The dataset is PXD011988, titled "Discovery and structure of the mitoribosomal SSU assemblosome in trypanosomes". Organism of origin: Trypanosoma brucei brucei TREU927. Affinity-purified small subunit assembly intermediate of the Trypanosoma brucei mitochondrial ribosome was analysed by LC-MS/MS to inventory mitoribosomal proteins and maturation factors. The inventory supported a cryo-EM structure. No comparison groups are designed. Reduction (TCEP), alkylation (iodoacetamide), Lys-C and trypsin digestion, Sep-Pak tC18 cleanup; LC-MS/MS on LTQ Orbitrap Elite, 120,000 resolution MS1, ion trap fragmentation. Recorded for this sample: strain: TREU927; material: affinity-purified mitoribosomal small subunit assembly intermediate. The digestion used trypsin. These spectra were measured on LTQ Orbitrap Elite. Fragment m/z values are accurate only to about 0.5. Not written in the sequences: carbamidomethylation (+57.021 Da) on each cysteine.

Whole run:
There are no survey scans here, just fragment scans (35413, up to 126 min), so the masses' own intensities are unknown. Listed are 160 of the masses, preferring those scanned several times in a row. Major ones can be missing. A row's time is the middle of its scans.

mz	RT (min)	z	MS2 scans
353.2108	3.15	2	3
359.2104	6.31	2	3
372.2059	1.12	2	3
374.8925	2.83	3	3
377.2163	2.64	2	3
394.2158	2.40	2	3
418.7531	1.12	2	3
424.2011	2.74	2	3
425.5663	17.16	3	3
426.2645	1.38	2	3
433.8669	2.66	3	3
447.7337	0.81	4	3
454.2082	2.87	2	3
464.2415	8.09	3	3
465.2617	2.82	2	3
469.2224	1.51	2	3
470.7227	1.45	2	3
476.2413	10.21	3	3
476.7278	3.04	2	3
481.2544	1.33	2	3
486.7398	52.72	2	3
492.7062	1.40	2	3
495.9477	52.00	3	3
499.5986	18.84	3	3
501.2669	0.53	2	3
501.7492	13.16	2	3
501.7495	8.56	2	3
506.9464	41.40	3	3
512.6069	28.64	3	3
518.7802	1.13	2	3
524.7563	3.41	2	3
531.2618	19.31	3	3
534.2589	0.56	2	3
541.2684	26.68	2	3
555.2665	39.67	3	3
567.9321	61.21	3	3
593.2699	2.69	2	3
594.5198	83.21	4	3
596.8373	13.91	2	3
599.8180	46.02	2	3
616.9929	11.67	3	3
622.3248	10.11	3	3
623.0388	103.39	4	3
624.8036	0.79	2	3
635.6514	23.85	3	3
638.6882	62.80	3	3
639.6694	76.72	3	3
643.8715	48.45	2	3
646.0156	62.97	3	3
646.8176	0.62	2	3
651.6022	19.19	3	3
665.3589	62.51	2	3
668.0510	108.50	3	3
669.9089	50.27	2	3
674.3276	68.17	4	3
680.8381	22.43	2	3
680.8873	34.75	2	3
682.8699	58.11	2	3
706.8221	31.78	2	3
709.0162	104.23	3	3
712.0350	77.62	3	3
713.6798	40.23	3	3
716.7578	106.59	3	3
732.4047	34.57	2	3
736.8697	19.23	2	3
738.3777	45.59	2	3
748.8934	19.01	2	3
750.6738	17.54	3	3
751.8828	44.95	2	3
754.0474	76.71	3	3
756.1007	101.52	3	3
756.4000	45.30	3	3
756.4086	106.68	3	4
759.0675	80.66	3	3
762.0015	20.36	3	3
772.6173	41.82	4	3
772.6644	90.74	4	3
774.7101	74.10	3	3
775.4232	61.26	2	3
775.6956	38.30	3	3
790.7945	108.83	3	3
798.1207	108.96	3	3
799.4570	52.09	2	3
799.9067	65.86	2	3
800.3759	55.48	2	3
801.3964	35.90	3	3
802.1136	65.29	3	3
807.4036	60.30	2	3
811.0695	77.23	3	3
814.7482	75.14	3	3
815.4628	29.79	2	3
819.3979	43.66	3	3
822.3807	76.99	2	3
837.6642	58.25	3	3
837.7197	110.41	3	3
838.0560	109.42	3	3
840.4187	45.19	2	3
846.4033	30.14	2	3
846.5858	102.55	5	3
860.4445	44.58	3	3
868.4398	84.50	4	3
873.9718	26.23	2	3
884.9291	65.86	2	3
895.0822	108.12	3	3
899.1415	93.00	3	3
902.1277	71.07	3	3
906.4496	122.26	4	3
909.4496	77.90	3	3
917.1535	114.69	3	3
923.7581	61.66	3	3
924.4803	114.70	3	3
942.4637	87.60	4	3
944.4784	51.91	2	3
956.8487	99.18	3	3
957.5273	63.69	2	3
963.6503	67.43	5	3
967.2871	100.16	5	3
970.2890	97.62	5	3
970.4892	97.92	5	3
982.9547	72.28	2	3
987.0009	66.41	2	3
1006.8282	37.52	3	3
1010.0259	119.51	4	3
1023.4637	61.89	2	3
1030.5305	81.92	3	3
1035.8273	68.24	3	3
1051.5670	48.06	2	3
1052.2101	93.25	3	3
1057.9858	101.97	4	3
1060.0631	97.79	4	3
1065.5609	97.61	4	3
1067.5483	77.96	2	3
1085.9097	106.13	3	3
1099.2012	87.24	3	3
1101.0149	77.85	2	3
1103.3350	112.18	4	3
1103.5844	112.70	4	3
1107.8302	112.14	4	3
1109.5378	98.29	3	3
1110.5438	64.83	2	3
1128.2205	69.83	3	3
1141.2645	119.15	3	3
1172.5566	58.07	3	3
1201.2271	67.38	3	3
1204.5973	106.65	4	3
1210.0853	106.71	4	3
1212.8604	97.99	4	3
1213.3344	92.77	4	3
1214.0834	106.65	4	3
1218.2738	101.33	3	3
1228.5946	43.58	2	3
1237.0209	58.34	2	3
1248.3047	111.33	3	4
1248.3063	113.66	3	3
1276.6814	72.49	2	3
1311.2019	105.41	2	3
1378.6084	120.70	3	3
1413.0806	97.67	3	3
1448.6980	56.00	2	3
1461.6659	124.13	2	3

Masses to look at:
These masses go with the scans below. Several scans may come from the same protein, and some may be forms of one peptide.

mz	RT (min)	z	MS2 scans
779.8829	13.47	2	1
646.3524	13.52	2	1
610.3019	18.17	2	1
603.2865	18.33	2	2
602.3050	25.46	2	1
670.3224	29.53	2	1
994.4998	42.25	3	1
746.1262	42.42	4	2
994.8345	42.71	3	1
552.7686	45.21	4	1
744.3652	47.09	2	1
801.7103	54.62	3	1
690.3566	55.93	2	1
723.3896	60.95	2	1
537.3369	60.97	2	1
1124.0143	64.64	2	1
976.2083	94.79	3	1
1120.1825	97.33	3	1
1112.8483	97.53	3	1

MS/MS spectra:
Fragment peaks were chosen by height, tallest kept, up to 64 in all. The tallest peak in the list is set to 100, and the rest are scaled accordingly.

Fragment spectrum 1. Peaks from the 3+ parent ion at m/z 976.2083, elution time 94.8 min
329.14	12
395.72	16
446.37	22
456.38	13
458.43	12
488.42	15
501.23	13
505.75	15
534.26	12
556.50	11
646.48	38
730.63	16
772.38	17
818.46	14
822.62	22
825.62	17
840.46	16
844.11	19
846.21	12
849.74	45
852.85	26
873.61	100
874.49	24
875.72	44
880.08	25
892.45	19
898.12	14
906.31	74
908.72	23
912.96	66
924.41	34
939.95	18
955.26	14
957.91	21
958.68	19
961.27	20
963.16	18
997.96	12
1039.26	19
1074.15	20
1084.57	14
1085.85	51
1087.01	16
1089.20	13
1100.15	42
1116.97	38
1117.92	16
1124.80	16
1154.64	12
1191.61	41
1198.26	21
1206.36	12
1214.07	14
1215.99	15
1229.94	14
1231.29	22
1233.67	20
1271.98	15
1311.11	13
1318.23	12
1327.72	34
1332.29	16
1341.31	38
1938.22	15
Putative peptide: ELKPYVICLPWTVNQIVNLEASLVK
Certainty: 90%
Other possibilities: none found
Fragment ions:
329.14	12	unassigned
395.72	16	unassigned
446.37	22	y4
456.38	13	unassigned
458.43	12	unassigned
488.42	15	unassigned
501.23	13	unassigned
505.75	15	unassigned
534.26	12	unassigned
556.50	11	unassigned
646.48	38	y6
730.63	16	b6
772.38	17	unassigned
818.46	14	unassigned
822.62	22	unassigned
825.62	17	b7-H2O
840.46	16	unassigned
844.11	19	unassigned
846.21	12	unassigned
849.74	45	unassigned
852.85	26	unassigned
873.61	100	y8
874.49	24	y8 13C
875.72	44	unassigned
880.08	25	unassigned
892.45	19	unassigned
898.12	14	unassigned
906.31	74	y16^2
908.72	23	unassigned
912.96	66	b15-H2O^2 or b15-NH3^2
924.41	34	unassigned
939.95	18	unassigned
955.26	14	unassigned
957.91	21	unassigned
958.68	19	unassigned
961.27	20	unassigned
963.16	18	unassigned
997.96	12	unassigned
1039.26	19	unassigned
1074.15	20	unassigned
1084.57	14	b18^2
1085.85	51	y10
1087.01	16	y10 13C
1089.20	13	unassigned
1100.15	42	unassigned
1116.97	38	b9
1117.92	16	b9 13C
1124.80	16	unassigned
1154.64	12	unassigned
1191.61	41	unassigned
1198.26	21	unassigned
1206.36	12	unassigned
1214.07	14	unassigned
1215.99	15	unassigned
1229.94	14	unassigned
1231.29	22	unassigned
1233.67	20	unassigned
1271.98	15	unassigned
1311.11	13	unassigned
1318.23	12	unassigned
1327.72	34	y12
1332.29	16	b23-H2O^2
1341.31	38	b23^2
1938.22	15	unassigned

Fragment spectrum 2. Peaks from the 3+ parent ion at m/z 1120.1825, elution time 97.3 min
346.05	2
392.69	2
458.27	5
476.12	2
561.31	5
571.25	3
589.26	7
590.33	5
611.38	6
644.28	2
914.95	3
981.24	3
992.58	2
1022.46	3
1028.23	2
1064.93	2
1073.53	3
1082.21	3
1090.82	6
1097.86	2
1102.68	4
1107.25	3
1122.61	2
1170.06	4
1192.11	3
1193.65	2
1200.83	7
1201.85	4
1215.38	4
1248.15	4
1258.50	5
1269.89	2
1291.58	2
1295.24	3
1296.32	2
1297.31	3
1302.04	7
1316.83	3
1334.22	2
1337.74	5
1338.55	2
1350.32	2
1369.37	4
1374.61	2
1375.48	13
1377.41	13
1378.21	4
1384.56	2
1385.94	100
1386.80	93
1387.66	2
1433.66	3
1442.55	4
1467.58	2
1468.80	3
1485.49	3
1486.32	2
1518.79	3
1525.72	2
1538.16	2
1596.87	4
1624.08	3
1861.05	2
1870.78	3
Putative peptide: IDCSIPASDGIFSDDILSNFQQYFQDNVK + a sodium ion in place of a proton (+21.982 Da) (site open)
Certainty: 40%
Other possibilities: none found
Fragment ions:
346.05	2	unassigned
392.69	2	unassigned
458.27	5	unassigned
476.12	2	b4
561.31	5	unassigned
571.25	3	unassigned
589.26	7	b5
590.33	5	unassigned
611.38	6	unassigned
644.28	2	unassigned
914.95	3	unassigned
981.24	3	unassigned
992.58	2	unassigned
1022.46	3	unassigned
1028.23	2	unassigned
1064.93	2	unassigned
1073.53	3	unassigned
1082.21	3	unassigned
1090.82	6	unassigned
1097.86	2	unassigned
1102.68	4	unassigned
1107.25	3	unassigned
1122.61	2	unassigned
1170.06	4	unassigned
1192.11	3	unassigned
1193.65	2	unassigned
1200.83	7	unassigned
1201.85	4	unassigned
1215.38	4	unassigned
1248.15	4	unassigned
1258.50	5	y21^2
1269.89	2	unassigned
1291.58	2	unassigned
1295.24	3	unassigned
1296.32	2	unassigned
1297.31	3	unassigned
1302.04	7	unassigned
1316.83	3	y10
1334.22	2	unassigned
1337.74	5	unassigned
1338.55	2	unassigned
1350.32	2	unassigned
1369.37	4	unassigned
1374.61	2	unassigned
1375.48	13	unassigned
1377.41	13	unassigned
1378.21	4	unassigned
1384.56	2	unassigned
1385.94	100	y24^2
1386.80	93	unassigned
1387.66	2	unassigned
1433.66	3	unassigned
1442.55	4	unassigned
1467.58	2	unassigned
1468.80	3	unassigned
1485.49	3	unassigned
1486.32	2	unassigned
1518.79	3	unassigned
1525.72	2	unassigned
1538.16	2	unassigned
1596.87	4	unassigned
1624.08	3	unassigned
1861.05	2	unassigned
1870.78	3	unassigned

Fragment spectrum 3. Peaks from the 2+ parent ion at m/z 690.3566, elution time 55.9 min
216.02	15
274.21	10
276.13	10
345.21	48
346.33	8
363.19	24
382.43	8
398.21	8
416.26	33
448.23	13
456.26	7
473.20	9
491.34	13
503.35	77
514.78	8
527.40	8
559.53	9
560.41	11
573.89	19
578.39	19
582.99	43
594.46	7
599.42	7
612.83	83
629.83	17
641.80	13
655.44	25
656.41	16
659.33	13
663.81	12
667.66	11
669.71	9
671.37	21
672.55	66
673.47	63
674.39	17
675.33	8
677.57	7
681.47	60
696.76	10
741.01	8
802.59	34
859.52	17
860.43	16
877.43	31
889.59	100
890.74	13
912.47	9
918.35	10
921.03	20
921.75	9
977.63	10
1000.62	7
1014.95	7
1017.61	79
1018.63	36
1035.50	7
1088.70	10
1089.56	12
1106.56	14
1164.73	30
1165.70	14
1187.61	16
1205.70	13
Putative peptide: NTFQSLWSAAVR
Certainty: 99%
Other possibilities: none found
Fragment ions:
216.02	15	b2
274.21	10	y2
276.13	10	unassigned
345.21	48	unassigned
346.33	8	unassigned
363.19	24	b3
382.43	8	unassigned
398.21	8	y4-H2O
416.26	33	y4
448.23	13	unassigned
456.26	7	unassigned
473.20	9	b4-H2O
491.34	13	b4
503.35	77	y5
514.78	8	unassigned
527.40	8	unassigned
559.53	9	unassigned
560.41	11	b5-H2O
573.89	19	unassigned
578.39	19	b5
582.99	43	y10^2
594.46	7	unassigned
599.42	7	unassigned
612.83	83	unassigned
629.83	17	unassigned
641.80	13	unassigned
655.44	25	unassigned
656.41	16	unassigned
659.33	13	unassigned
663.81	12	unassigned
667.66	11	unassigned
669.71	9	unassigned
671.37	21	y6-H2O
672.55	66	unassigned
673.47	63	unassigned
674.39	17	unassigned
675.33	8	unassigned
677.57	7	unassigned
681.47	60	p-H2O^2
696.76	10	unassigned
741.01	8	unassigned
802.59	34	y7
859.52	17	b7-H2O
860.43	16	unassigned
877.43	31	b7
889.59	100	y8
890.74	13	y8 13C
912.47	9	unassigned
918.35	10	unassigned
921.03	20	unassigned
921.75	9	unassigned
977.63	10	unassigned
1000.62	7	y9-NH3
1014.95	7	unassigned
1017.61	79	y9
1018.63	36	y9 13C
1035.50	7	b9
1088.70	10	b10-H2O
1089.56	12	b10-NH3
1106.56	14	b10
1164.73	30	y10
1165.70	14	y10 13C
1187.61	16	b11-H2O
1205.70	13	b11

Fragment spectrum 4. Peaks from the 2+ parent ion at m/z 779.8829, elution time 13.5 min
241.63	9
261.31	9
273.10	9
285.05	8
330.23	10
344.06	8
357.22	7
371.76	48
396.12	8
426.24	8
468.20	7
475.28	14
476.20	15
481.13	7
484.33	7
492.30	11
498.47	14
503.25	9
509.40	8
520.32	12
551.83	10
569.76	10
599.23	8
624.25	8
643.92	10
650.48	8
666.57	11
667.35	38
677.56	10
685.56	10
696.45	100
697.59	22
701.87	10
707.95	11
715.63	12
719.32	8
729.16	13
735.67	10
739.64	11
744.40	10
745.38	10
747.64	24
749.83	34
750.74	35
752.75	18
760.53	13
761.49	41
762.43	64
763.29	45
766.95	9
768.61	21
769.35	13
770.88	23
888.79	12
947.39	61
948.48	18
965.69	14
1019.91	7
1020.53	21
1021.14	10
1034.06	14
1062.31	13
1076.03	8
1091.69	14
Putative peptide: unknown

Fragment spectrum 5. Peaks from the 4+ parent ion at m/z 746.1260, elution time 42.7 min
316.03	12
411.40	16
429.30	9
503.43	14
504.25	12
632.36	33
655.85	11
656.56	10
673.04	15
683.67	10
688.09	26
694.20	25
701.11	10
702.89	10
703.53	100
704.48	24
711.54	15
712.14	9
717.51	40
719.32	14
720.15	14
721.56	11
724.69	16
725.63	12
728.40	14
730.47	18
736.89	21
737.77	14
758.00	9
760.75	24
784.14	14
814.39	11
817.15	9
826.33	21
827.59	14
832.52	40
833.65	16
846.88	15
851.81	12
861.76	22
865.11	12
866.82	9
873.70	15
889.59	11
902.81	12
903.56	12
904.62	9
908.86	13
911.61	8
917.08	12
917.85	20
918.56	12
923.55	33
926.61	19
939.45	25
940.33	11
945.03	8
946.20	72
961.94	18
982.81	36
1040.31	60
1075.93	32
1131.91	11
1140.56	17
Putative peptide: VDTLPVERPLSHAVTFNSDAEAEDQLK
Certainty: 99%
Other possibilities: none found
Fragment ions:
316.03	12	unassigned
411.40	16	b4-H2O
429.30	9	b4
503.43	14	y4
504.25	12	unassigned
632.36	33	y5
655.85	11	unassigned
656.56	10	unassigned
673.04	15	b12^2
683.67	10	unassigned
688.09	26	unassigned
694.20	25	unassigned
701.11	10	unassigned
702.89	10	unassigned
703.53	100	y6
704.48	24	y6 13C
711.54	15	unassigned
712.14	9	unassigned
717.51	40	b20^3
719.32	14	unassigned
720.15	14	unassigned
721.56	11	unassigned
724.69	16	unassigned
725.63	12	unassigned
728.40	14	unassigned
730.47	18	unassigned
736.89	21	unassigned
737.77	14	unassigned
758.00	9	b14^2
760.75	24	unassigned
784.14	14	y14^2
814.39	11	unassigned
817.15	9	unassigned
826.33	21	unassigned
827.59	14	unassigned
832.52	40	y7
833.65	16	y7 13C
846.88	15	unassigned
851.81	12	unassigned
861.76	22	unassigned
865.11	12	unassigned
866.82	9	unassigned
873.70	15	unassigned
889.59	11	unassigned
902.81	12	unassigned
903.56	12	y8
904.62	9	unassigned
908.86	13	unassigned
911.61	8	unassigned
917.08	12	unassigned
917.85	20	unassigned
918.56	12	unassigned
923.55	33	y25^3
926.61	19	unassigned
939.45	25	b17^2
940.33	11	unassigned
945.03	8	unassigned
946.20	72	b26^3
961.94	18	unassigned
982.81	36	b18^2
1040.31	60	b19^2
1075.93	32	b20^2
1131.91	11	unassigned
1140.56	17	unassigned

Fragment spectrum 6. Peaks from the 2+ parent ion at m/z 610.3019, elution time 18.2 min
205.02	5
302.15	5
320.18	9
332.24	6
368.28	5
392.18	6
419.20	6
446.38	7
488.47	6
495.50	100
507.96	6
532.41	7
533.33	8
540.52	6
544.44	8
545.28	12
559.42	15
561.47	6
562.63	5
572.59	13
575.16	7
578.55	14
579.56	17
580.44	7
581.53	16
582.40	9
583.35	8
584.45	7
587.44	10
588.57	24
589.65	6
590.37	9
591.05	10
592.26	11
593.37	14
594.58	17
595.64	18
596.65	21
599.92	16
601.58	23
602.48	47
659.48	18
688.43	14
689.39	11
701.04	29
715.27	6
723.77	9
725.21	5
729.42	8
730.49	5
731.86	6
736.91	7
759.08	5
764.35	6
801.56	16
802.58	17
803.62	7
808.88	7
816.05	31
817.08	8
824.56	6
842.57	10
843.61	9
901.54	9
Putative peptide: M[+15.9949]GDVLEINNAK
Certainty: 90%
Other possibilities: none found
Fragment ions:
205.02	5	b2
302.15	5	b3-H2O
320.18	9	b3
332.24	6	y3
368.28	5	unassigned
392.18	6	unassigned
419.20	6	b4
446.38	7	y4
488.47	6	unassigned
495.50	100	unassigned
507.96	6	unassigned
532.41	7	b5
533.33	8	unassigned
540.52	6	unassigned
544.44	8	unassigned
545.28	12	unassigned
559.42	15	y5
561.47	6	unassigned
562.63	5	unassigned
572.59	13	unassigned
575.16	7	unassigned
578.55	14	unassigned
579.56	17	unassigned
580.44	7	unassigned
581.53	16	unassigned
582.40	9	unassigned
583.35	8	unassigned
584.45	7	unassigned
587.44	10	unassigned
588.57	24	unassigned
589.65	6	unassigned
590.37	9	unassigned
591.05	10	unassigned
592.26	11	unassigned
593.37	14	unassigned
594.58	17	unassigned
595.64	18	unassigned
596.65	21	unassigned
599.92	16	unassigned
601.58	23	p-H2O^2
602.48	47	unassigned
659.48	18	unassigned
688.43	14	y6
689.39	11	unassigned
701.04	29	unassigned
715.27	6	unassigned
723.77	9	unassigned
725.21	5	unassigned
729.42	8	unassigned
730.49	5	unassigned
731.86	6	unassigned
736.91	7	unassigned
759.08	5	unassigned
764.35	6	unassigned
801.56	16	y7
802.58	17	unassigned
803.62	7	unassigned
808.88	7	unassigned
816.05	31	unassigned
817.08	8	unassigned
824.56	6	unassigned
842.57	10	unassigned
843.61	9	unassigned
901.54	9	unassigned

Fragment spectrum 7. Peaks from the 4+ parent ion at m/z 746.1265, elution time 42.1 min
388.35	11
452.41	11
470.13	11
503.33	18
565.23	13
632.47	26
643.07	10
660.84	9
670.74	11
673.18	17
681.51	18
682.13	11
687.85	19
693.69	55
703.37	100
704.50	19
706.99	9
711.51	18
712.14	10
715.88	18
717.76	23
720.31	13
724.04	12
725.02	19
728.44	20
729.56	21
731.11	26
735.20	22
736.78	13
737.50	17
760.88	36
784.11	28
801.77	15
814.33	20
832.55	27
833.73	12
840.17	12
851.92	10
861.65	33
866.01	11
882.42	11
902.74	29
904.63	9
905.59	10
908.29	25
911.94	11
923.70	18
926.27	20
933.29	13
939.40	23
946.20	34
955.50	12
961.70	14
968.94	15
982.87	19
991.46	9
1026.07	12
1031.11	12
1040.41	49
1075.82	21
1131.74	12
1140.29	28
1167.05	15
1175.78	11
Same precursor as scan 5. Shared peaks include scan 5's b19^2, b20^2, b26^3, y4, y5, y6, y7 and y14^2.
Putative peptide: VDTLPVERPLSHAVTFNSDAEAEDQLK
Certainty: 99%
Other possibilities: none found
Fragment ions:
388.35	11	y3
452.41	11	unassigned
470.13	11	unassigned
503.33	18	y4
565.23	13	unassigned
632.47	26	y5
643.07	10	unassigned
660.84	9	unassigned
670.74	11	unassigned
673.18	17	b12^2
681.51	18	unassigned
682.13	11	unassigned
687.85	19	unassigned
693.69	55	unassigned
703.37	100	y6
704.50	19	y6 13C
706.99	9	unassigned
711.51	18	unassigned
712.14	10	unassigned
715.88	18	unassigned
717.76	23	unassigned
720.31	13	unassigned
724.04	12	unassigned
725.02	19	unassigned
728.44	20	unassigned
729.56	21	unassigned
731.11	26	unassigned
735.20	22	unassigned
736.78	13	unassigned
737.50	17	unassigned
760.88	36	b21^3
784.11	28	y14^2
801.77	15	unassigned
814.33	20	unassigned
832.55	27	y7
833.73	12	y7 13C
840.17	12	unassigned
851.92	10	unassigned
861.65	33	unassigned
866.01	11	unassigned
882.42	11	unassigned
902.74	29	unassigned
904.63	9	unassigned
905.59	10	unassigned
908.29	25	unassigned
911.94	11	unassigned
923.70	18	unassigned
926.27	20	unassigned
933.29	13	unassigned
939.40	23	b17^2
946.20	34	b26^3
955.50	12	unassigned
961.70	14	unassigned
968.94	15	unassigned
982.87	19	b18^2
991.46	9	unassigned
1026.07	12	unassigned
1031.11	12	unassigned
1040.41	49	b19^2
1075.82	21	b20^2
1131.74	12	unassigned
1140.29	28	b21^2
1167.05	15	unassigned
1175.78	11	b22^2

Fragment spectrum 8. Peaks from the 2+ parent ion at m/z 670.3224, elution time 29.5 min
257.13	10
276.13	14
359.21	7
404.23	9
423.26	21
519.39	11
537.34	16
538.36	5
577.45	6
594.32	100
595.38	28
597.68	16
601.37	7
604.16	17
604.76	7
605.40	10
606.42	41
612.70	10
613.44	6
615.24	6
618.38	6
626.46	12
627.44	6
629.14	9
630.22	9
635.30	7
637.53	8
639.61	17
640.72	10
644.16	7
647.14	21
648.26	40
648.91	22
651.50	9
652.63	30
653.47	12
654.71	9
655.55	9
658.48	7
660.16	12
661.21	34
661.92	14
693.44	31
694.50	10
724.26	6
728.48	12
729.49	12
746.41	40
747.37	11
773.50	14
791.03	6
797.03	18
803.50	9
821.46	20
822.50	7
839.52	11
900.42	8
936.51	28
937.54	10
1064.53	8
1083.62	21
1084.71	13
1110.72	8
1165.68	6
Putative peptide: GAQFDQVGNFTR
Certainty: 99%
Other possibilities: none found
Fragment ions:
257.13	10	b3
276.13	14	y2
359.21	7	unassigned
404.23	9	b4
423.26	21	y3
519.39	11	b5 or y4-H2O
537.34	16	y4
538.36	5	y4 13C
577.45	6	y5-NH3
594.32	100	y5
595.38	28	y5 13C
597.68	16	unassigned
601.37	7	unassigned
604.16	17	unassigned
604.76	7	unassigned
605.40	10	unassigned
606.42	41	y10^2
612.70	10	unassigned
613.44	6	unassigned
615.24	6	unassigned
618.38	6	unassigned
626.46	12	unassigned
627.44	6	unassigned
629.14	9	unassigned
630.22	9	b6-NH3
635.30	7	unassigned
637.53	8	unassigned
639.61	17	unassigned
640.72	10	unassigned
644.16	7	unassigned
647.14	21	unassigned
648.26	40	unassigned
648.91	22	unassigned
651.50	9	unassigned
652.63	30	unassigned
653.47	12	unassigned
654.71	9	unassigned
655.55	9	unassigned
658.48	7	unassigned
660.16	12	unassigned
661.21	34	p-H2O^2
661.92	14	unassigned
693.44	31	y6
694.50	10	y6 13C
724.26	6	unassigned
728.48	12	unassigned
729.49	12	unassigned
746.41	40	b7
747.37	11	b7 13C
773.50	14	unassigned
791.03	6	unassigned
797.03	18	unassigned
803.50	9	b8 or y7-H2O
821.46	20	y7
822.50	7	y7 13C
839.52	11	unassigned
900.42	8	b9-NH3
936.51	28	y8
937.54	10	y8 13C
1064.53	8	b10
1083.62	21	y9
1084.71	13	y9 13C
1110.72	8	unassigned
1165.68	6	b11

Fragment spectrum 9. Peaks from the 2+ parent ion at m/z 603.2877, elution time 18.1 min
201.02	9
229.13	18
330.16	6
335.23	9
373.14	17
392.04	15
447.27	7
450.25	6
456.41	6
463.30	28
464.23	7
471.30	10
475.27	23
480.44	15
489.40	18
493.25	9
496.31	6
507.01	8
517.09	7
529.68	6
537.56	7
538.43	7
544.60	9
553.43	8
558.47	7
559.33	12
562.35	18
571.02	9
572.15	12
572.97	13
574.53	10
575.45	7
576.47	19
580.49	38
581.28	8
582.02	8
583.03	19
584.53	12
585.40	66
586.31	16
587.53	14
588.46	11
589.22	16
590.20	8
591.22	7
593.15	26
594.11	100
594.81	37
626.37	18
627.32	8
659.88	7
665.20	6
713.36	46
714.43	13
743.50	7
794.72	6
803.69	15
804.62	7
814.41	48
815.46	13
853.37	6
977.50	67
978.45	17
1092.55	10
Putative peptide: IDYTSYGASTK
Certainty: 99%
Other possibilities: none found
Fragment ions:
201.02	9	unassigned
229.13	18	b2
330.16	6	unassigned
335.23	9	y3
373.14	17	unassigned
392.04	15	unassigned
447.27	7	unassigned
450.25	6	unassigned
456.41	6	unassigned
463.30	28	y5
464.23	7	y5 13C
471.30	10	unassigned
475.27	23	b4-H2O
480.44	15	unassigned
489.40	18	y9^2
493.25	9	b4
496.31	6	unassigned
507.01	8	unassigned
517.09	7	unassigned
529.68	6	unassigned
537.56	7	unassigned
538.43	7	unassigned
544.60	9	unassigned
553.43	8	unassigned
558.47	7	unassigned
559.33	12	unassigned
562.35	18	b5-H2O
571.02	9	unassigned
572.15	12	unassigned
572.97	13	unassigned
574.53	10	unassigned
575.45	7	unassigned
576.47	19	unassigned
580.49	38	b5
581.28	8	unassigned
582.02	8	unassigned
583.03	19	unassigned
584.53	12	unassigned
585.40	66	unassigned
586.31	16	unassigned
587.53	14	unassigned
588.46	11	unassigned
589.22	16	unassigned
590.20	8	unassigned
591.22	7	unassigned
593.15	26	unassigned
594.11	100	p-H2O^2
594.81	37	unassigned
626.37	18	y6
627.32	8	y6 13C
659.88	7	unassigned
665.20	6	unassigned
713.36	46	y7
714.43	13	y7 13C
743.50	7	b6
794.72	6	unassigned
803.69	15	unassigned
804.62	7	unassigned
814.41	48	y8
815.46	13	y8 13C
853.37	6	b8-H2O
977.50	67	y9
978.45	17	y9 13C
1092.55	10	y10

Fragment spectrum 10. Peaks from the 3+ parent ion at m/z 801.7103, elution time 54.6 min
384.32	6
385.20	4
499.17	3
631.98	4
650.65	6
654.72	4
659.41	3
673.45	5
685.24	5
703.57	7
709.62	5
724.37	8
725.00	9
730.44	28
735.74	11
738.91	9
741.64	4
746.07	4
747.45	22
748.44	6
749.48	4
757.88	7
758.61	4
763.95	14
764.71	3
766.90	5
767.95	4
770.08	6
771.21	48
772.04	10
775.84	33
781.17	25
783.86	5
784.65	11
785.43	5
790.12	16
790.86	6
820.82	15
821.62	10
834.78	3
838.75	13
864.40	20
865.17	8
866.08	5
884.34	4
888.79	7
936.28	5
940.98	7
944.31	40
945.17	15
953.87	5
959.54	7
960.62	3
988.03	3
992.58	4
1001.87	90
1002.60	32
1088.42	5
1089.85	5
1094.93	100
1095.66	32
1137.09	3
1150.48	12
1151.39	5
Putative peptide: NTWDCSVATTNLFQDATFRR
Certainty: 90%
Other possibilities: none found
Fragment ions:
384.32	6	unassigned
385.20	4	unassigned
499.17	3	b4-H2O
631.98	4	unassigned
650.65	6	unassigned
654.72	4	unassigned
659.41	3	unassigned
673.45	5	unassigned
685.24	5	unassigned
703.57	7	unassigned
709.62	5	unassigned
724.37	8	unassigned
725.00	9	unassigned
730.44	28	y18^3
735.74	11	y12^2
738.91	9	unassigned
741.64	4	unassigned
746.07	4	unassigned
747.45	22	unassigned
748.44	6	unassigned
749.48	4	unassigned
757.88	7	unassigned
758.61	4	unassigned
763.95	14	y19^3
764.71	3	unassigned
766.90	5	unassigned
767.95	4	unassigned
770.08	6	unassigned
771.21	48	y13^2
772.04	10	unassigned
775.84	33	unassigned
781.17	25	unassigned
783.86	5	unassigned
784.65	11	unassigned
785.43	5	unassigned
790.12	16	unassigned
790.86	6	unassigned
820.82	15	y14^2
821.62	10	unassigned
834.78	3	unassigned
838.75	13	unassigned
864.40	20	y15^2
865.17	8	unassigned
866.08	5	unassigned
884.34	4	unassigned
888.79	7	unassigned
936.28	5	unassigned
940.98	7	unassigned
944.31	40	y16^2
945.17	15	unassigned
953.87	5	unassigned
959.54	7	unassigned
960.62	3	unassigned
988.03	3	unassigned
992.58	4	unassigned
1001.87	90	y17^2
1002.60	32	unassigned
1088.42	5	unassigned
1089.85	5	unassigned
1094.93	100	y18^2
1095.66	32	unassigned
1137.09	3	unassigned
1150.48	12	unassigned
1151.39	5	unassigned

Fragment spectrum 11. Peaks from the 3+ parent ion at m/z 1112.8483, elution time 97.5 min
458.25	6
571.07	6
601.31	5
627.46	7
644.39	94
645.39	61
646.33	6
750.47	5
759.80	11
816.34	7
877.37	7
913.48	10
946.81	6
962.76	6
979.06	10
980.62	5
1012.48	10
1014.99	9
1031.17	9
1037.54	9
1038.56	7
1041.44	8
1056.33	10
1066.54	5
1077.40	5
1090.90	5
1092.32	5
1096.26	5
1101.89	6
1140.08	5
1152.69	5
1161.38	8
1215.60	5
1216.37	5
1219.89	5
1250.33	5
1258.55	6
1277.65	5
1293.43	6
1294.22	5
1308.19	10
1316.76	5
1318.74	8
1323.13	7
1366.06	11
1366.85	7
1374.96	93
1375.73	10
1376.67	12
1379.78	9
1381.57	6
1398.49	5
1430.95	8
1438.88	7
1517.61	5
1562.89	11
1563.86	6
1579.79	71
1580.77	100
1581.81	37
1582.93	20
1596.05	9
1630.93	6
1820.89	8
Putative peptide: IDCSIPASDGIFSDDILSNFQQYFQDNVK
Certainty: 90%
Other possibilities: none found
Fragment ions:
458.25	6	unassigned
571.07	6	unassigned
601.31	5	unassigned
627.46	7	unassigned
644.39	94	unassigned
645.39	61	unassigned
646.33	6	unassigned
750.47	5	y6
759.80	11	y12^2
816.34	7	unassigned
877.37	7	unassigned
913.48	10	y7
946.81	6	unassigned
962.76	6	unassigned
979.06	10	unassigned
980.62	5	unassigned
1012.48	10	unassigned
1014.99	9	unassigned
1031.17	9	y17^2
1037.54	9	unassigned
1038.56	7	unassigned
1041.44	8	y8
1056.33	10	unassigned
1066.54	5	unassigned
1077.40	5	unassigned
1090.90	5	unassigned
1092.32	5	unassigned
1096.26	5	unassigned
1101.89	6	unassigned
1140.08	5	unassigned
1152.69	5	unassigned
1161.38	8	y19^2
1215.60	5	unassigned
1216.37	5	unassigned
1219.89	5	unassigned
1250.33	5	unassigned
1258.55	6	b12-H2O
1277.65	5	unassigned
1293.43	6	unassigned
1294.22	5	unassigned
1308.19	10	unassigned
1316.76	5	y10
1318.74	8	unassigned
1323.13	7	unassigned
1366.06	11	y24-H2O^2 or y24-NH3^2
1366.85	7	unassigned
1374.96	93	y24^2
1375.73	10	unassigned
1376.67	12	unassigned
1379.78	9	unassigned
1381.57	6	unassigned
1398.49	5	unassigned
1430.95	8	unassigned
1438.88	7	unassigned
1517.61	5	y12
1562.89	11	unassigned
1563.86	6	unassigned
1579.79	71	unassigned
1580.77	100	unassigned
1581.81	37	unassigned
1582.93	20	unassigned
1596.05	9	b28^2
1630.93	6	y13
1820.89	8	unassigned

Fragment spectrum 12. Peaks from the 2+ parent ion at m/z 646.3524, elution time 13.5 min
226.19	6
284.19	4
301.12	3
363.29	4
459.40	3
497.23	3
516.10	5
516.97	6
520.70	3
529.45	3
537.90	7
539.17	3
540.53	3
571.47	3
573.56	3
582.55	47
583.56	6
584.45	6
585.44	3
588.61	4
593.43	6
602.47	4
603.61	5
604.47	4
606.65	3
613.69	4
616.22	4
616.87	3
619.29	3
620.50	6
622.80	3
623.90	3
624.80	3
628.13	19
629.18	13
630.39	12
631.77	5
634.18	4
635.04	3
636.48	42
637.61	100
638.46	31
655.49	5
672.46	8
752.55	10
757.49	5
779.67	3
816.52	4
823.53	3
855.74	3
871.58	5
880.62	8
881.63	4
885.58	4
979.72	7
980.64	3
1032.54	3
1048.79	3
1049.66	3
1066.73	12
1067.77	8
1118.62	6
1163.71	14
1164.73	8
Putative peptide: KPSVQDSIYVR
Certainty: 99%
Other possibilities: none found
Fragment ions:
226.19	6	unassigned
284.19	4	unassigned
301.12	3	unassigned
363.29	4	unassigned
459.40	3	unassigned
497.23	3	unassigned
516.10	5	unassigned
516.97	6	unassigned
520.70	3	unassigned
529.45	3	unassigned
537.90	7	unassigned
539.17	3	unassigned
540.53	3	b5
571.47	3	unassigned
573.56	3	unassigned
582.55	47	y10^2
583.56	6	unassigned
584.45	6	unassigned
585.44	3	unassigned
588.61	4	unassigned
593.43	6	unassigned
602.47	4	unassigned
603.61	5	unassigned
604.47	4	unassigned
606.65	3	unassigned
613.69	4	unassigned
616.22	4	unassigned
616.87	3	unassigned
619.29	3	unassigned
620.50	6	y5-NH3
622.80	3	unassigned
623.90	3	unassigned
624.80	3	unassigned
628.13	19	unassigned
629.18	13	unassigned
630.39	12	unassigned
631.77	5	unassigned
634.18	4	unassigned
635.04	3	unassigned
636.48	42	unassigned
637.61	100	unassigned
638.46	31	unassigned
655.49	5	b6
672.46	8	unassigned
752.55	10	y6
757.49	5	unassigned
779.67	3	unassigned
816.52	4	unassigned
823.53	3	unassigned
855.74	3	b8
871.58	5	unassigned
880.62	8	y7
881.63	4	y7 13C
885.58	4	unassigned
979.72	7	y8
980.64	3	y8 13C
1032.54	3	unassigned
1048.79	3	unassigned
1049.66	3	y9-NH3
1066.73	12	y9
1067.77	8	y9 13C
1118.62	6	unassigned
1163.71	14	y10
1164.73	8	y10 13C

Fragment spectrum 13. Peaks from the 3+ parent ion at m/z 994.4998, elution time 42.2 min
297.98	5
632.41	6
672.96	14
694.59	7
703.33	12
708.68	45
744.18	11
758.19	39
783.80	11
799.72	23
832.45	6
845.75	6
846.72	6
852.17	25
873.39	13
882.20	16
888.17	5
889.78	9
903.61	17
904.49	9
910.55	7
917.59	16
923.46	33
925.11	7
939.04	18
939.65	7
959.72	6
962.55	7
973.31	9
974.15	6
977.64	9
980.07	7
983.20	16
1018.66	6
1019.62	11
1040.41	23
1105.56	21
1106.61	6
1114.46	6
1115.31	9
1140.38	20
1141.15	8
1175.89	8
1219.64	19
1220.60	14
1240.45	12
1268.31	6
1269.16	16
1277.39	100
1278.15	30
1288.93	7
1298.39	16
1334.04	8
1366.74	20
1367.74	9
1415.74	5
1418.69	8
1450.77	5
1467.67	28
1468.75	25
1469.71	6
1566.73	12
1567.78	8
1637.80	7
The same neutral mass as scan 7, at another charge and at about the same time. Recurring here: scan 7's b17^2, b19^2, b21^2, b22^2, y5, y6, y7 and y14^2.
Putative peptide: VDTLPVERPLSHAVTFNSDAEAEDQLK
Certainty: 99%
Other possibilities: none found
Fragment ions:
297.98	5	unassigned
632.41	6	y5
672.96	14	b12^2
694.59	7	unassigned
703.33	12	y6
708.68	45	b13^2
744.18	11	unassigned
758.19	39	b14^2
783.80	11	y14^2
799.72	23	b15-H2O^2
832.45	6	y7
845.75	6	unassigned
846.72	6	unassigned
852.17	25	y23^3
873.39	13	unassigned
882.20	16	b16^2
888.17	5	y16^2
889.78	9	y24^3
903.61	17	y8
904.49	9	y8 13C
910.55	7	b8
917.59	16	unassigned
923.46	33	y25^3
925.11	7	unassigned
939.04	18	b17^2
939.65	7	unassigned
959.72	6	unassigned
962.55	7	unassigned
973.31	9	unassigned
974.15	6	unassigned
977.64	9	unassigned
980.07	7	unassigned
983.20	16	unassigned
1018.66	6	y9
1019.62	11	unassigned
1040.41	23	b19^2
1105.56	21	y10
1106.61	6	y10 13C
1114.46	6	unassigned
1115.31	9	unassigned
1140.38	20	b21^2
1141.15	8	unassigned
1175.89	8	b22^2
1219.64	19	y11
1220.60	14	y11 13C
1240.45	12	b23^2
1268.31	6	y23-H2O^2
1269.16	16	unassigned
1277.39	100	y23^2
1278.15	30	unassigned
1288.93	7	b24-H2O^2
1298.39	16	unassigned
1334.04	8	y24^2
1366.74	20	y12
1367.74	9	y12 13C
1415.74	5	b13
1418.69	8	b26^2
1450.77	5	y13-NH3
1467.67	28	y13
1468.75	25	y13 13C
1469.71	6	unassigned
1566.73	12	y14
1567.78	8	y14 13C
1637.80	7	y15

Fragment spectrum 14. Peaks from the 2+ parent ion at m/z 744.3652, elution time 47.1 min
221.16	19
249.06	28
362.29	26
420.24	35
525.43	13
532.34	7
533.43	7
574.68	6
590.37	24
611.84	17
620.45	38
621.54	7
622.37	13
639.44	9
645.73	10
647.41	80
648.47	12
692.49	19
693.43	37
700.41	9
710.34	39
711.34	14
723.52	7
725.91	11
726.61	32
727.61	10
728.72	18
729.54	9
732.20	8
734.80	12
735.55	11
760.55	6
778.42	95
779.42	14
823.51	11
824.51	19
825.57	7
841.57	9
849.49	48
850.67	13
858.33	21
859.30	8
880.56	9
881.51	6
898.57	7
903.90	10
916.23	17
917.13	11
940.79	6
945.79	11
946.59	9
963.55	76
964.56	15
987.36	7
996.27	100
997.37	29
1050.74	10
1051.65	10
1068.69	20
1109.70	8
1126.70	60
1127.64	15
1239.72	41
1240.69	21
Putative peptide: TFLYNAMGGLN[+0.9840]GTK
Certainty: 95%
Other possibilities: none found
Fragment ions:
221.16	19	a2
249.06	28	b2
362.29	26	b3
420.24	35	y4
525.43	13	b4
532.34	7	unassigned
533.43	7	unassigned
574.68	6	unassigned
590.37	24	y6
611.84	17	unassigned
620.45	38	y12^2
621.54	7	unassigned
622.37	13	b5-NH3
639.44	9	b5
645.73	10	unassigned
647.41	80	y7
648.47	12	y7 13C
692.49	19	b6-H2O
693.43	37	b6-NH3
700.41	9	unassigned
710.34	39	b6
711.34	14	b6 13C
723.52	7	unassigned
725.91	11	unassigned
726.61	32	unassigned
727.61	10	unassigned
728.72	18	unassigned
729.54	9	unassigned
732.20	8	unassigned
734.80	12	unassigned
735.55	11	p-H2O^2
760.55	6	y8-H2O
778.42	95	y8
779.42	14	y8 13C
823.51	11	b7-H2O
824.51	19	b7-NH3
825.57	7	b7-NH3 13C
841.57	9	b7
849.49	48	y9
850.67	13	y9 13C
858.33	21	unassigned
859.30	8	unassigned
880.56	9	b8-H2O
881.51	6	unassigned
898.57	7	b8
903.90	10	unassigned
916.23	17	unassigned
917.13	11	unassigned
940.79	6	unassigned
945.79	11	unassigned
946.59	9	unassigned
963.55	76	y10
964.56	15	y10 13C
987.36	7	unassigned
996.27	100	unassigned
997.37	29	unassigned
1050.74	10	unassigned
1051.65	10	unassigned
1068.69	20	b10
1109.70	8	y11-NH3
1126.70	60	y11
1127.64	15	y11 13C
1239.72	41	y12
1240.69	21	unassigned

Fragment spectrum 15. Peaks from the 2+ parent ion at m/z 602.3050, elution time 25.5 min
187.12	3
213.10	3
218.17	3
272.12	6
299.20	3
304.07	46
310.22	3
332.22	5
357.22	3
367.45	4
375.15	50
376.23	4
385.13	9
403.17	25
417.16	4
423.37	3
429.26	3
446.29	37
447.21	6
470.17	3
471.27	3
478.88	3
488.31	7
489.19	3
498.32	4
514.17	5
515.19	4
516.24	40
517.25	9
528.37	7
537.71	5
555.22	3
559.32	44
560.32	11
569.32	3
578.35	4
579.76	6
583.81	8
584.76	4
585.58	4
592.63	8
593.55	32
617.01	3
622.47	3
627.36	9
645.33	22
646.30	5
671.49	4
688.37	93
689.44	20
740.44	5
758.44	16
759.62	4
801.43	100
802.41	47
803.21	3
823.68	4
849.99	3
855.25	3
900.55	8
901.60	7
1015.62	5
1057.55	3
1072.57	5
Relative to scan 6, this peptide measures about 15.99 Da lighter. Shared peaks include that scan's y3, y4, y5, y6 and y7. Moved by the same mass: scan 6's b3 to 304.07, b4 to 403.17, b5 to 516.24.
Putative peptide: MGDVLEINNAK
Certainty: 99%
Other possibilities: none found
Fragment ions:
187.12	3	unassigned
213.10	3	unassigned
218.17	3	y2
272.12	6	unassigned
299.20	3	unassigned
304.07	46	b3
310.22	3	unassigned
332.22	5	y3
357.22	3	unassigned
367.45	4	unassigned
375.15	50	a4
376.23	4	unassigned
385.13	9	b4-H2O
403.17	25	b4
417.16	4	unassigned
423.37	3	unassigned
429.26	3	y4-NH3
446.29	37	y4
447.21	6	y4 13C
470.17	3	unassigned
471.27	3	unassigned
478.88	3	unassigned
488.31	7	a5
489.19	3	unassigned
498.32	4	b5-H2O
514.17	5	unassigned
515.19	4	unassigned
516.24	40	b5
517.25	9	b5 13C
528.37	7	unassigned
537.71	5	unassigned
555.22	3	unassigned
559.32	44	y5
560.32	11	y5 13C
569.32	3	unassigned
578.35	4	unassigned
579.76	6	unassigned
583.81	8	unassigned
584.76	4	unassigned
585.58	4	unassigned
592.63	8	unassigned
593.55	32	p-H2O^2
617.01	3	unassigned
622.47	3	unassigned
627.36	9	b6-H2O
645.33	22	b6
646.30	5	b6 13C
671.49	4	unassigned
688.37	93	y6
689.44	20	y6 13C
740.44	5	b7-H2O
758.44	16	b7
759.62	4	b7 13C
801.43	100	y7
802.41	47	y7 13C
803.21	3	unassigned
823.68	4	unassigned
849.99	3	unassigned
855.25	3	unassigned
900.55	8	y8
901.60	7	unassigned
1015.62	5	y9
1057.55	3	b10
1072.57	5	y10

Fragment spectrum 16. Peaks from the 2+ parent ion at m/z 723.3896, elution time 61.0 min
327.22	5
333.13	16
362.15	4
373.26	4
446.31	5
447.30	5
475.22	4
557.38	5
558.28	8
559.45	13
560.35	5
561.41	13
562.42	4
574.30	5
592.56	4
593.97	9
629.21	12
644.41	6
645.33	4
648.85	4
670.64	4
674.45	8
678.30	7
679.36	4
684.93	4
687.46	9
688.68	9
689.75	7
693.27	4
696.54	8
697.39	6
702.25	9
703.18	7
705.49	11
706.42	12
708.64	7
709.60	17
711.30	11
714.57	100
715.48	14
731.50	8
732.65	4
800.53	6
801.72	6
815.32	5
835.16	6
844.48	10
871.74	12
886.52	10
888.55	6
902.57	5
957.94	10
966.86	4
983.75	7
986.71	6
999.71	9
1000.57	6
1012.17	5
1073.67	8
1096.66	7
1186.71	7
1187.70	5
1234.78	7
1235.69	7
Putative peptide: QMLSDALQLIGEK
Certainty: 99%
Other possibilities: none found
Fragment ions:
327.22	5	unassigned
333.13	16	y3
362.15	4	unassigned
373.26	4	b3
446.31	5	y4
447.30	5	unassigned
475.22	4	unassigned
557.38	5	b5-H2O
558.28	8	b5-NH3
559.45	13	y5
560.35	5	y5 13C
561.41	13	unassigned
562.42	4	unassigned
574.30	5	unassigned
592.56	4	unassigned
593.97	9	y11^2
629.21	12	unassigned
644.41	6	unassigned
645.33	4	unassigned
648.85	4	unassigned
670.64	4	unassigned
674.45	8	unassigned
678.30	7	unassigned
679.36	4	unassigned
684.93	4	unassigned
687.46	9	y6
688.68	9	unassigned
689.75	7	unassigned
693.27	4	unassigned
696.54	8	unassigned
697.39	6	unassigned
702.25	9	unassigned
703.18	7	unassigned
705.49	11	unassigned
706.42	12	unassigned
708.64	7	unassigned
709.60	17	unassigned
711.30	11	unassigned
714.57	100	p-H2O^2
715.48	14	unassigned
731.50	8	unassigned
732.65	4	unassigned
800.53	6	y7
801.72	6	unassigned
815.32	5	unassigned
835.16	6	unassigned
844.48	10	unassigned
871.74	12	y8
886.52	10	unassigned
888.55	6	unassigned
902.57	5	unassigned
957.94	10	unassigned
966.86	4	unassigned
983.75	7	unassigned
986.71	6	y9
999.71	9	unassigned
1000.57	6	b9
1012.17	5	unassigned
1073.67	8	y10
1096.66	7	b10-NH3
1186.71	7	y11
1187.70	5	y11 13C
1234.78	7	unassigned
1235.69	7	unassigned

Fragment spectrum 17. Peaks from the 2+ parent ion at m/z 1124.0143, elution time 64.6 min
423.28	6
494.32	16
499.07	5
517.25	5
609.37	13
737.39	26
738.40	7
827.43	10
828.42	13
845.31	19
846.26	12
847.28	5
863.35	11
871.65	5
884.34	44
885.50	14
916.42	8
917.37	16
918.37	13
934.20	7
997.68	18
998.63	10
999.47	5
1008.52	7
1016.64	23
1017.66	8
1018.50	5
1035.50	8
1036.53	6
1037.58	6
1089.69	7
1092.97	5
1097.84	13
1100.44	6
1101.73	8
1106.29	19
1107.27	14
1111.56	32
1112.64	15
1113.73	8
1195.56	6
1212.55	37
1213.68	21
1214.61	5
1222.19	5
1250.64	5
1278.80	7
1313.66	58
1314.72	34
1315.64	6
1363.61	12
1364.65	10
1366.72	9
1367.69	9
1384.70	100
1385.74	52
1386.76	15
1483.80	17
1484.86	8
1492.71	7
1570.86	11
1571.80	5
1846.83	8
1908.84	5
Putative peptide: NTWDCSVATTNLFQDATFR
Certainty: 99%
Other possibilities: none found
Fragment ions:
423.28	6	y3
494.32	16	y4
499.07	5	b4-H2O
517.25	5	b4
609.37	13	y5
737.39	26	y6
738.40	7	y6 13C
827.43	10	unassigned
828.42	13	unassigned
845.31	19	b7-H2O
846.26	12	unassigned
847.28	5	unassigned
863.35	11	b7
871.65	5	unassigned
884.34	44	y7
885.50	14	y7 13C
916.42	8	b8-H2O
917.37	16	b8-NH3
918.37	13	unassigned
934.20	7	unassigned
997.68	18	y8
998.63	10	y8 13C
999.47	5	unassigned
1008.52	7	unassigned
1016.64	23	y17^2
1017.66	8	unassigned
1018.50	5	unassigned
1035.50	8	b9
1036.53	6	b9 13C
1037.58	6	unassigned
1089.69	7	unassigned
1092.97	5	unassigned
1097.84	13	unassigned
1100.44	6	unassigned
1101.73	8	unassigned
1106.29	19	unassigned
1107.27	14	unassigned
1111.56	32	y9
1112.64	15	y9 13C
1113.73	8	unassigned
1195.56	6	y10-NH3
1212.55	37	y10
1213.68	21	y10 13C
1214.61	5	unassigned
1222.19	5	unassigned
1250.64	5	b11
1278.80	7	unassigned
1313.66	58	y11
1314.72	34	y11 13C
1315.64	6	unassigned
1363.61	12	b12
1364.65	10	b12 13C
1366.72	9	y12-H2O
1367.69	9	y12-NH3
1384.70	100	y12
1385.74	52	y12 13C
1386.76	15	unassigned
1483.80	17	y13
1484.86	8	y13 13C
1492.71	7	b13-H2O
1570.86	11	y14
1571.80	5	y14 13C
1846.83	8	unassigned
1908.84	5	b17-NH3

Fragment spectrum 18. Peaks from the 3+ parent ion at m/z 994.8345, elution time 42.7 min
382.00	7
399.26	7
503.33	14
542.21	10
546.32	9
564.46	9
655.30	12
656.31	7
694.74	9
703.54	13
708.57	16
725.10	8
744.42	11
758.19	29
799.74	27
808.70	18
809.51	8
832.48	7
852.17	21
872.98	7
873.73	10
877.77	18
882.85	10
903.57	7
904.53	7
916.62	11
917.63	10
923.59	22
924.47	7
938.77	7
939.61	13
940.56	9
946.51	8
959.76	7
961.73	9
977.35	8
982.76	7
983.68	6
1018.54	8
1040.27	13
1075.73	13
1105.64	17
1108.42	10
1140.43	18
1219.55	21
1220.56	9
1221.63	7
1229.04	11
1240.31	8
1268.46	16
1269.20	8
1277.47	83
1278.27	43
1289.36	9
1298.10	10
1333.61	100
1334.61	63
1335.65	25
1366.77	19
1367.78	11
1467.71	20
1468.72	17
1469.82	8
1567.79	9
Putative peptide: VDTLPVERPLSHAVTFNSDAEAEDQLK picked at isotope +1
Certainty: 55%
Other possibilities: VDTLPVERPLSHAVTFN[+0.9840]SDAEAEDQLK (30%)
Fragment ions, assuming the first:
382.00	7	unassigned
399.26	7	unassigned
503.33	14	y4
542.21	10	unassigned
546.32	9	unassigned
564.46	9	unassigned
655.30	12	unassigned
656.31	7	unassigned
694.74	9	unassigned
703.54	13	y6
708.57	16	b13^2
725.10	8	unassigned
744.42	11	unassigned
758.19	29	b14^2
799.74	27	b15-H2O^2
808.70	18	b15^2
809.51	8	unassigned
832.48	7	y7
852.17	21	y23^3
872.98	7	b16-H2O^2
873.73	10	unassigned
877.77	18	unassigned
882.85	10	unassigned
903.57	7	y8
904.53	7	unassigned
916.62	11	unassigned
917.63	10	unassigned
923.59	22	unassigned
924.47	7	unassigned
938.77	7	unassigned
939.61	13	unassigned
940.56	9	unassigned
946.51	8	unassigned
959.76	7	unassigned
961.73	9	y26^3
977.35	8	unassigned
982.76	7	b18^2
983.68	6	unassigned
1018.54	8	y9
1040.27	13	b19^2
1075.73	13	b20^2
1105.64	17	y10
1108.42	10	unassigned
1140.43	18	b21^2
1219.55	21	y11
1220.56	9	y11 13C
1221.63	7	unassigned
1229.04	11	y22^2
1240.31	8	b23^2
1268.46	16	unassigned
1269.20	8	unassigned
1277.47	83	y23^2
1278.27	43	unassigned
1289.36	9	unassigned
1298.10	10	b24^2
1333.61	100	y24^2
1334.61	63	unassigned
1335.65	25	unassigned
1366.77	19	y12
1367.78	11	y12 13C
1467.71	20	y13
1468.72	17	y13 13C
1469.82	8	unassigned
1567.79	9	unassigned

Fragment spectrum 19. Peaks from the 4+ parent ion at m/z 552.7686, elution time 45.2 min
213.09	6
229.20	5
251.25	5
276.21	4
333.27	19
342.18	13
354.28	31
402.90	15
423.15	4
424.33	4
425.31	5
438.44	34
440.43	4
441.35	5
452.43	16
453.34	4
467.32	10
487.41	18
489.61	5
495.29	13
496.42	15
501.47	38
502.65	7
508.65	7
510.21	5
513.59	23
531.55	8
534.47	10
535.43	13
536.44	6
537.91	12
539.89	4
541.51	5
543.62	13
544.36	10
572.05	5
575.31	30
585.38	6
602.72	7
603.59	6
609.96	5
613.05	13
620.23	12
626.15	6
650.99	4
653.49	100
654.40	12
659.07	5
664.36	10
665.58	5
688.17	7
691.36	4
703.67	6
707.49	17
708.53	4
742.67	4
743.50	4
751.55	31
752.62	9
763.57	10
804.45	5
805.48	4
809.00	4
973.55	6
Putative peptide: FPHIPDPVTNVYHGDADWK
Certainty: 99%
Other possibilities: none found
Fragment ions:
213.09	6	unassigned
229.20	5	unassigned
251.25	5	unassigned
276.21	4	unassigned
333.27	19	y2
342.18	13	unassigned
354.28	31	a3 or b6^2
402.90	15	b7^2
423.15	4	unassigned
424.33	4	unassigned
425.31	5	unassigned
438.44	34	unassigned
440.43	4	unassigned
441.35	5	unassigned
452.43	16	b8^2
453.34	4	unassigned
467.32	10	a4
487.41	18	unassigned
489.61	5	unassigned
495.29	13	b4
496.42	15	y8^2
501.47	38	y13^3
502.65	7	unassigned
508.65	7	unassigned
510.21	5	unassigned
513.59	23	unassigned
531.55	8	unassigned
534.47	10	unassigned
535.43	13	unassigned
536.44	6	unassigned
537.91	12	unassigned
539.89	4	unassigned
541.51	5	unassigned
543.62	13	unassigned
544.36	10	unassigned
572.05	5	unassigned
575.31	30	unassigned
585.38	6	unassigned
602.72	7	unassigned
603.59	6	unassigned
609.96	5	unassigned
613.05	13	unassigned
620.23	12	unassigned
626.15	6	unassigned
650.99	4	unassigned
653.49	100	y11^2
654.40	12	unassigned
659.07	5	unassigned
664.36	10	unassigned
665.58	5	unassigned
688.17	7	unassigned
691.36	4	y6
703.67	6	unassigned
707.49	17	b6
708.53	4	b6 13C
742.67	4	unassigned
743.50	4	unassigned
751.55	31	y13^2
752.62	9	unassigned
763.57	10	unassigned
804.45	5	b7
805.48	4	unassigned
809.00	4	y14^2
973.55	6	unassigned

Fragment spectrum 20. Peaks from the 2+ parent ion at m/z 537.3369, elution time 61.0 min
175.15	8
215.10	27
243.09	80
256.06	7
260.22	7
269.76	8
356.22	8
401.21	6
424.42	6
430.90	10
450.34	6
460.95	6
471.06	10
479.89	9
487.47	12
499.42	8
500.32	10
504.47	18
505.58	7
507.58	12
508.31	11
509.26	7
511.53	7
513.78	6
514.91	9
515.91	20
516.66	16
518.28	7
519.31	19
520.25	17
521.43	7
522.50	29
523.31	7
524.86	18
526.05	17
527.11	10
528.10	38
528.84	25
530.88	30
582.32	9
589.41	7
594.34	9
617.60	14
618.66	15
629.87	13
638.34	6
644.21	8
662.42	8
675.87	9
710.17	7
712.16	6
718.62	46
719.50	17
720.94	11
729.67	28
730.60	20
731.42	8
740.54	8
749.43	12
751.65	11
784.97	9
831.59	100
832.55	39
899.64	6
Putative peptide: LELTLMLIK
Certainty: 95%
Other possibilities: none found
Fragment ions:
175.15	8	unassigned
215.10	27	unassigned
243.09	80	b2
256.06	7	unassigned
260.22	7	y2
269.76	8	unassigned
356.22	8	b3
401.21	6	unassigned
424.42	6	unassigned
430.90	10	unassigned
450.34	6	unassigned
460.95	6	unassigned
471.06	10	unassigned
479.89	9	unassigned
487.47	12	unassigned
499.42	8	unassigned
500.32	10	unassigned
504.47	18	y4
505.58	7	y4 13C
507.58	12	unassigned
508.31	11	unassigned
509.26	7	unassigned
511.53	7	unassigned
513.78	6	unassigned
514.91	9	unassigned
515.91	20	unassigned
516.66	16	unassigned
518.28	7	unassigned
519.31	19	unassigned
520.25	17	unassigned
521.43	7	unassigned
522.50	29	unassigned
523.31	7	unassigned
524.86	18	unassigned
526.05	17	unassigned
527.11	10	unassigned
528.10	38	p-H2O^2
528.84	25	unassigned
530.88	30	unassigned
582.32	9	unassigned
589.41	7	unassigned
594.34	9	unassigned
617.60	14	y5
618.66	15	unassigned
629.87	13	unassigned
638.34	6	unassigned
644.21	8	unassigned
662.42	8	unassigned
675.87	9	unassigned
710.17	7	unassigned
712.16	6	unassigned
718.62	46	y6
719.50	17	y6 13C
720.94	11	unassigned
729.67	28	unassigned
730.60	20	unassigned
731.42	8	unassigned
740.54	8	unassigned
749.43	12	unassigned
751.65	11	unassigned
784.97	9	unassigned
831.59	100	y7
832.55	39	y7 13C
899.64	6	a8

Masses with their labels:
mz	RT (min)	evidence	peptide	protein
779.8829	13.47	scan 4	unknown	-
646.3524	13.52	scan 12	KPSVQDSIYVR	Uncharacterized protein (Q383B8)
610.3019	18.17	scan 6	M[+15.9949]GDVLEINNAK	DUF4460 domain-containing protein (Q38FQ8)
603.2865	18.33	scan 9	IDYTSYGASTK	Uncharacterized protein (Q383B8)
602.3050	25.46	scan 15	MGDVLEINNAK	DUF4460 domain-containing protein (Q38FQ8)
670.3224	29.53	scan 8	GAQFDQVGNFTR	Uncharacterized protein (Q383B8)
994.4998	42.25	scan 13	VDTLPVERPLSHAVTFNSDAEAEDQLK	DUF4460 domain-containing protein (Q38FQ8)
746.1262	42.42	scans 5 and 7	VDTLPVERPLSHAVTFNSDAEAEDQLK	DUF4460 domain-containing protein (Q38FQ8)
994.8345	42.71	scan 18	VDTLPVERPLSHAVTFNSDAEAEDQLK picked at isotope +1 (modification uncertain)	DUF4460 domain-containing protein (Q38FQ8)
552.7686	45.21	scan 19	FPHIPDPVTNVYHGDADWK	Uncharacterized protein (Q383B8)
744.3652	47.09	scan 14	TFLYNAMGGLN[+0.9840]GTK	Uncharacterized protein (Q383B8)
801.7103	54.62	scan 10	NTWDCSVATTNLFQDATFRR	Uncharacterized protein (Q383B8)
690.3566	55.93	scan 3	NTFQSLWSAAVR	Uncharacterized protein (Q383B8)
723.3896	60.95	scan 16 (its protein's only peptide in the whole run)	QMLSDALQLIGEK	Uncharacterized protein (Q38EP0) (rests on one peptide)
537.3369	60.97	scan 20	LELTLMLIK	Uncharacterized protein (Q383B8)
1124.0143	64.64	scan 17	NTWDCSVATTNLFQDATFR	Uncharacterized protein (Q383B8)
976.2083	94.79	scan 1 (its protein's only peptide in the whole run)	ELKPYVICLPWTVNQIVNLEASLVK	Tb03.48O8.530 (rests on one peptide)
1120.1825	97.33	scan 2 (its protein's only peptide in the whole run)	IDCSIPASDGIFSDDILSNFQQYFQDNVK and a sodium ion in place of a proton (+21.982 Da), position not fixed by the fragments (only a guess)	Large ribosomal subunit protein eL22 (Q383R3), if the peptide is right (rests on one peptide)
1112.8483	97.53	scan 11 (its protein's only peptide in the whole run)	IDCSIPASDGIFSDDILSNFQQYFQDNVK	Large ribosomal subunit protein eL22 (Q383R3) (rests on one peptide)

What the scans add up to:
- Scans 3, 8, 9, 10, 12, 14, 17, 19 and 20: 9 peptides of Uncharacterized protein (Tb11.01.3490, Q383B8). These scans cover residues 21-29, 49-62, 93-124, 153-163, 171-189, 196-206 and 210-221 of its 238 residues.
- Scans 5, 6, 7, 13, 15 and 18: 2 peptides of DUF4460 domain-containing protein (Tb09.160.1280, Q38FQ8). These scans cover residues 563-589 and 649-659 of its 676 residues.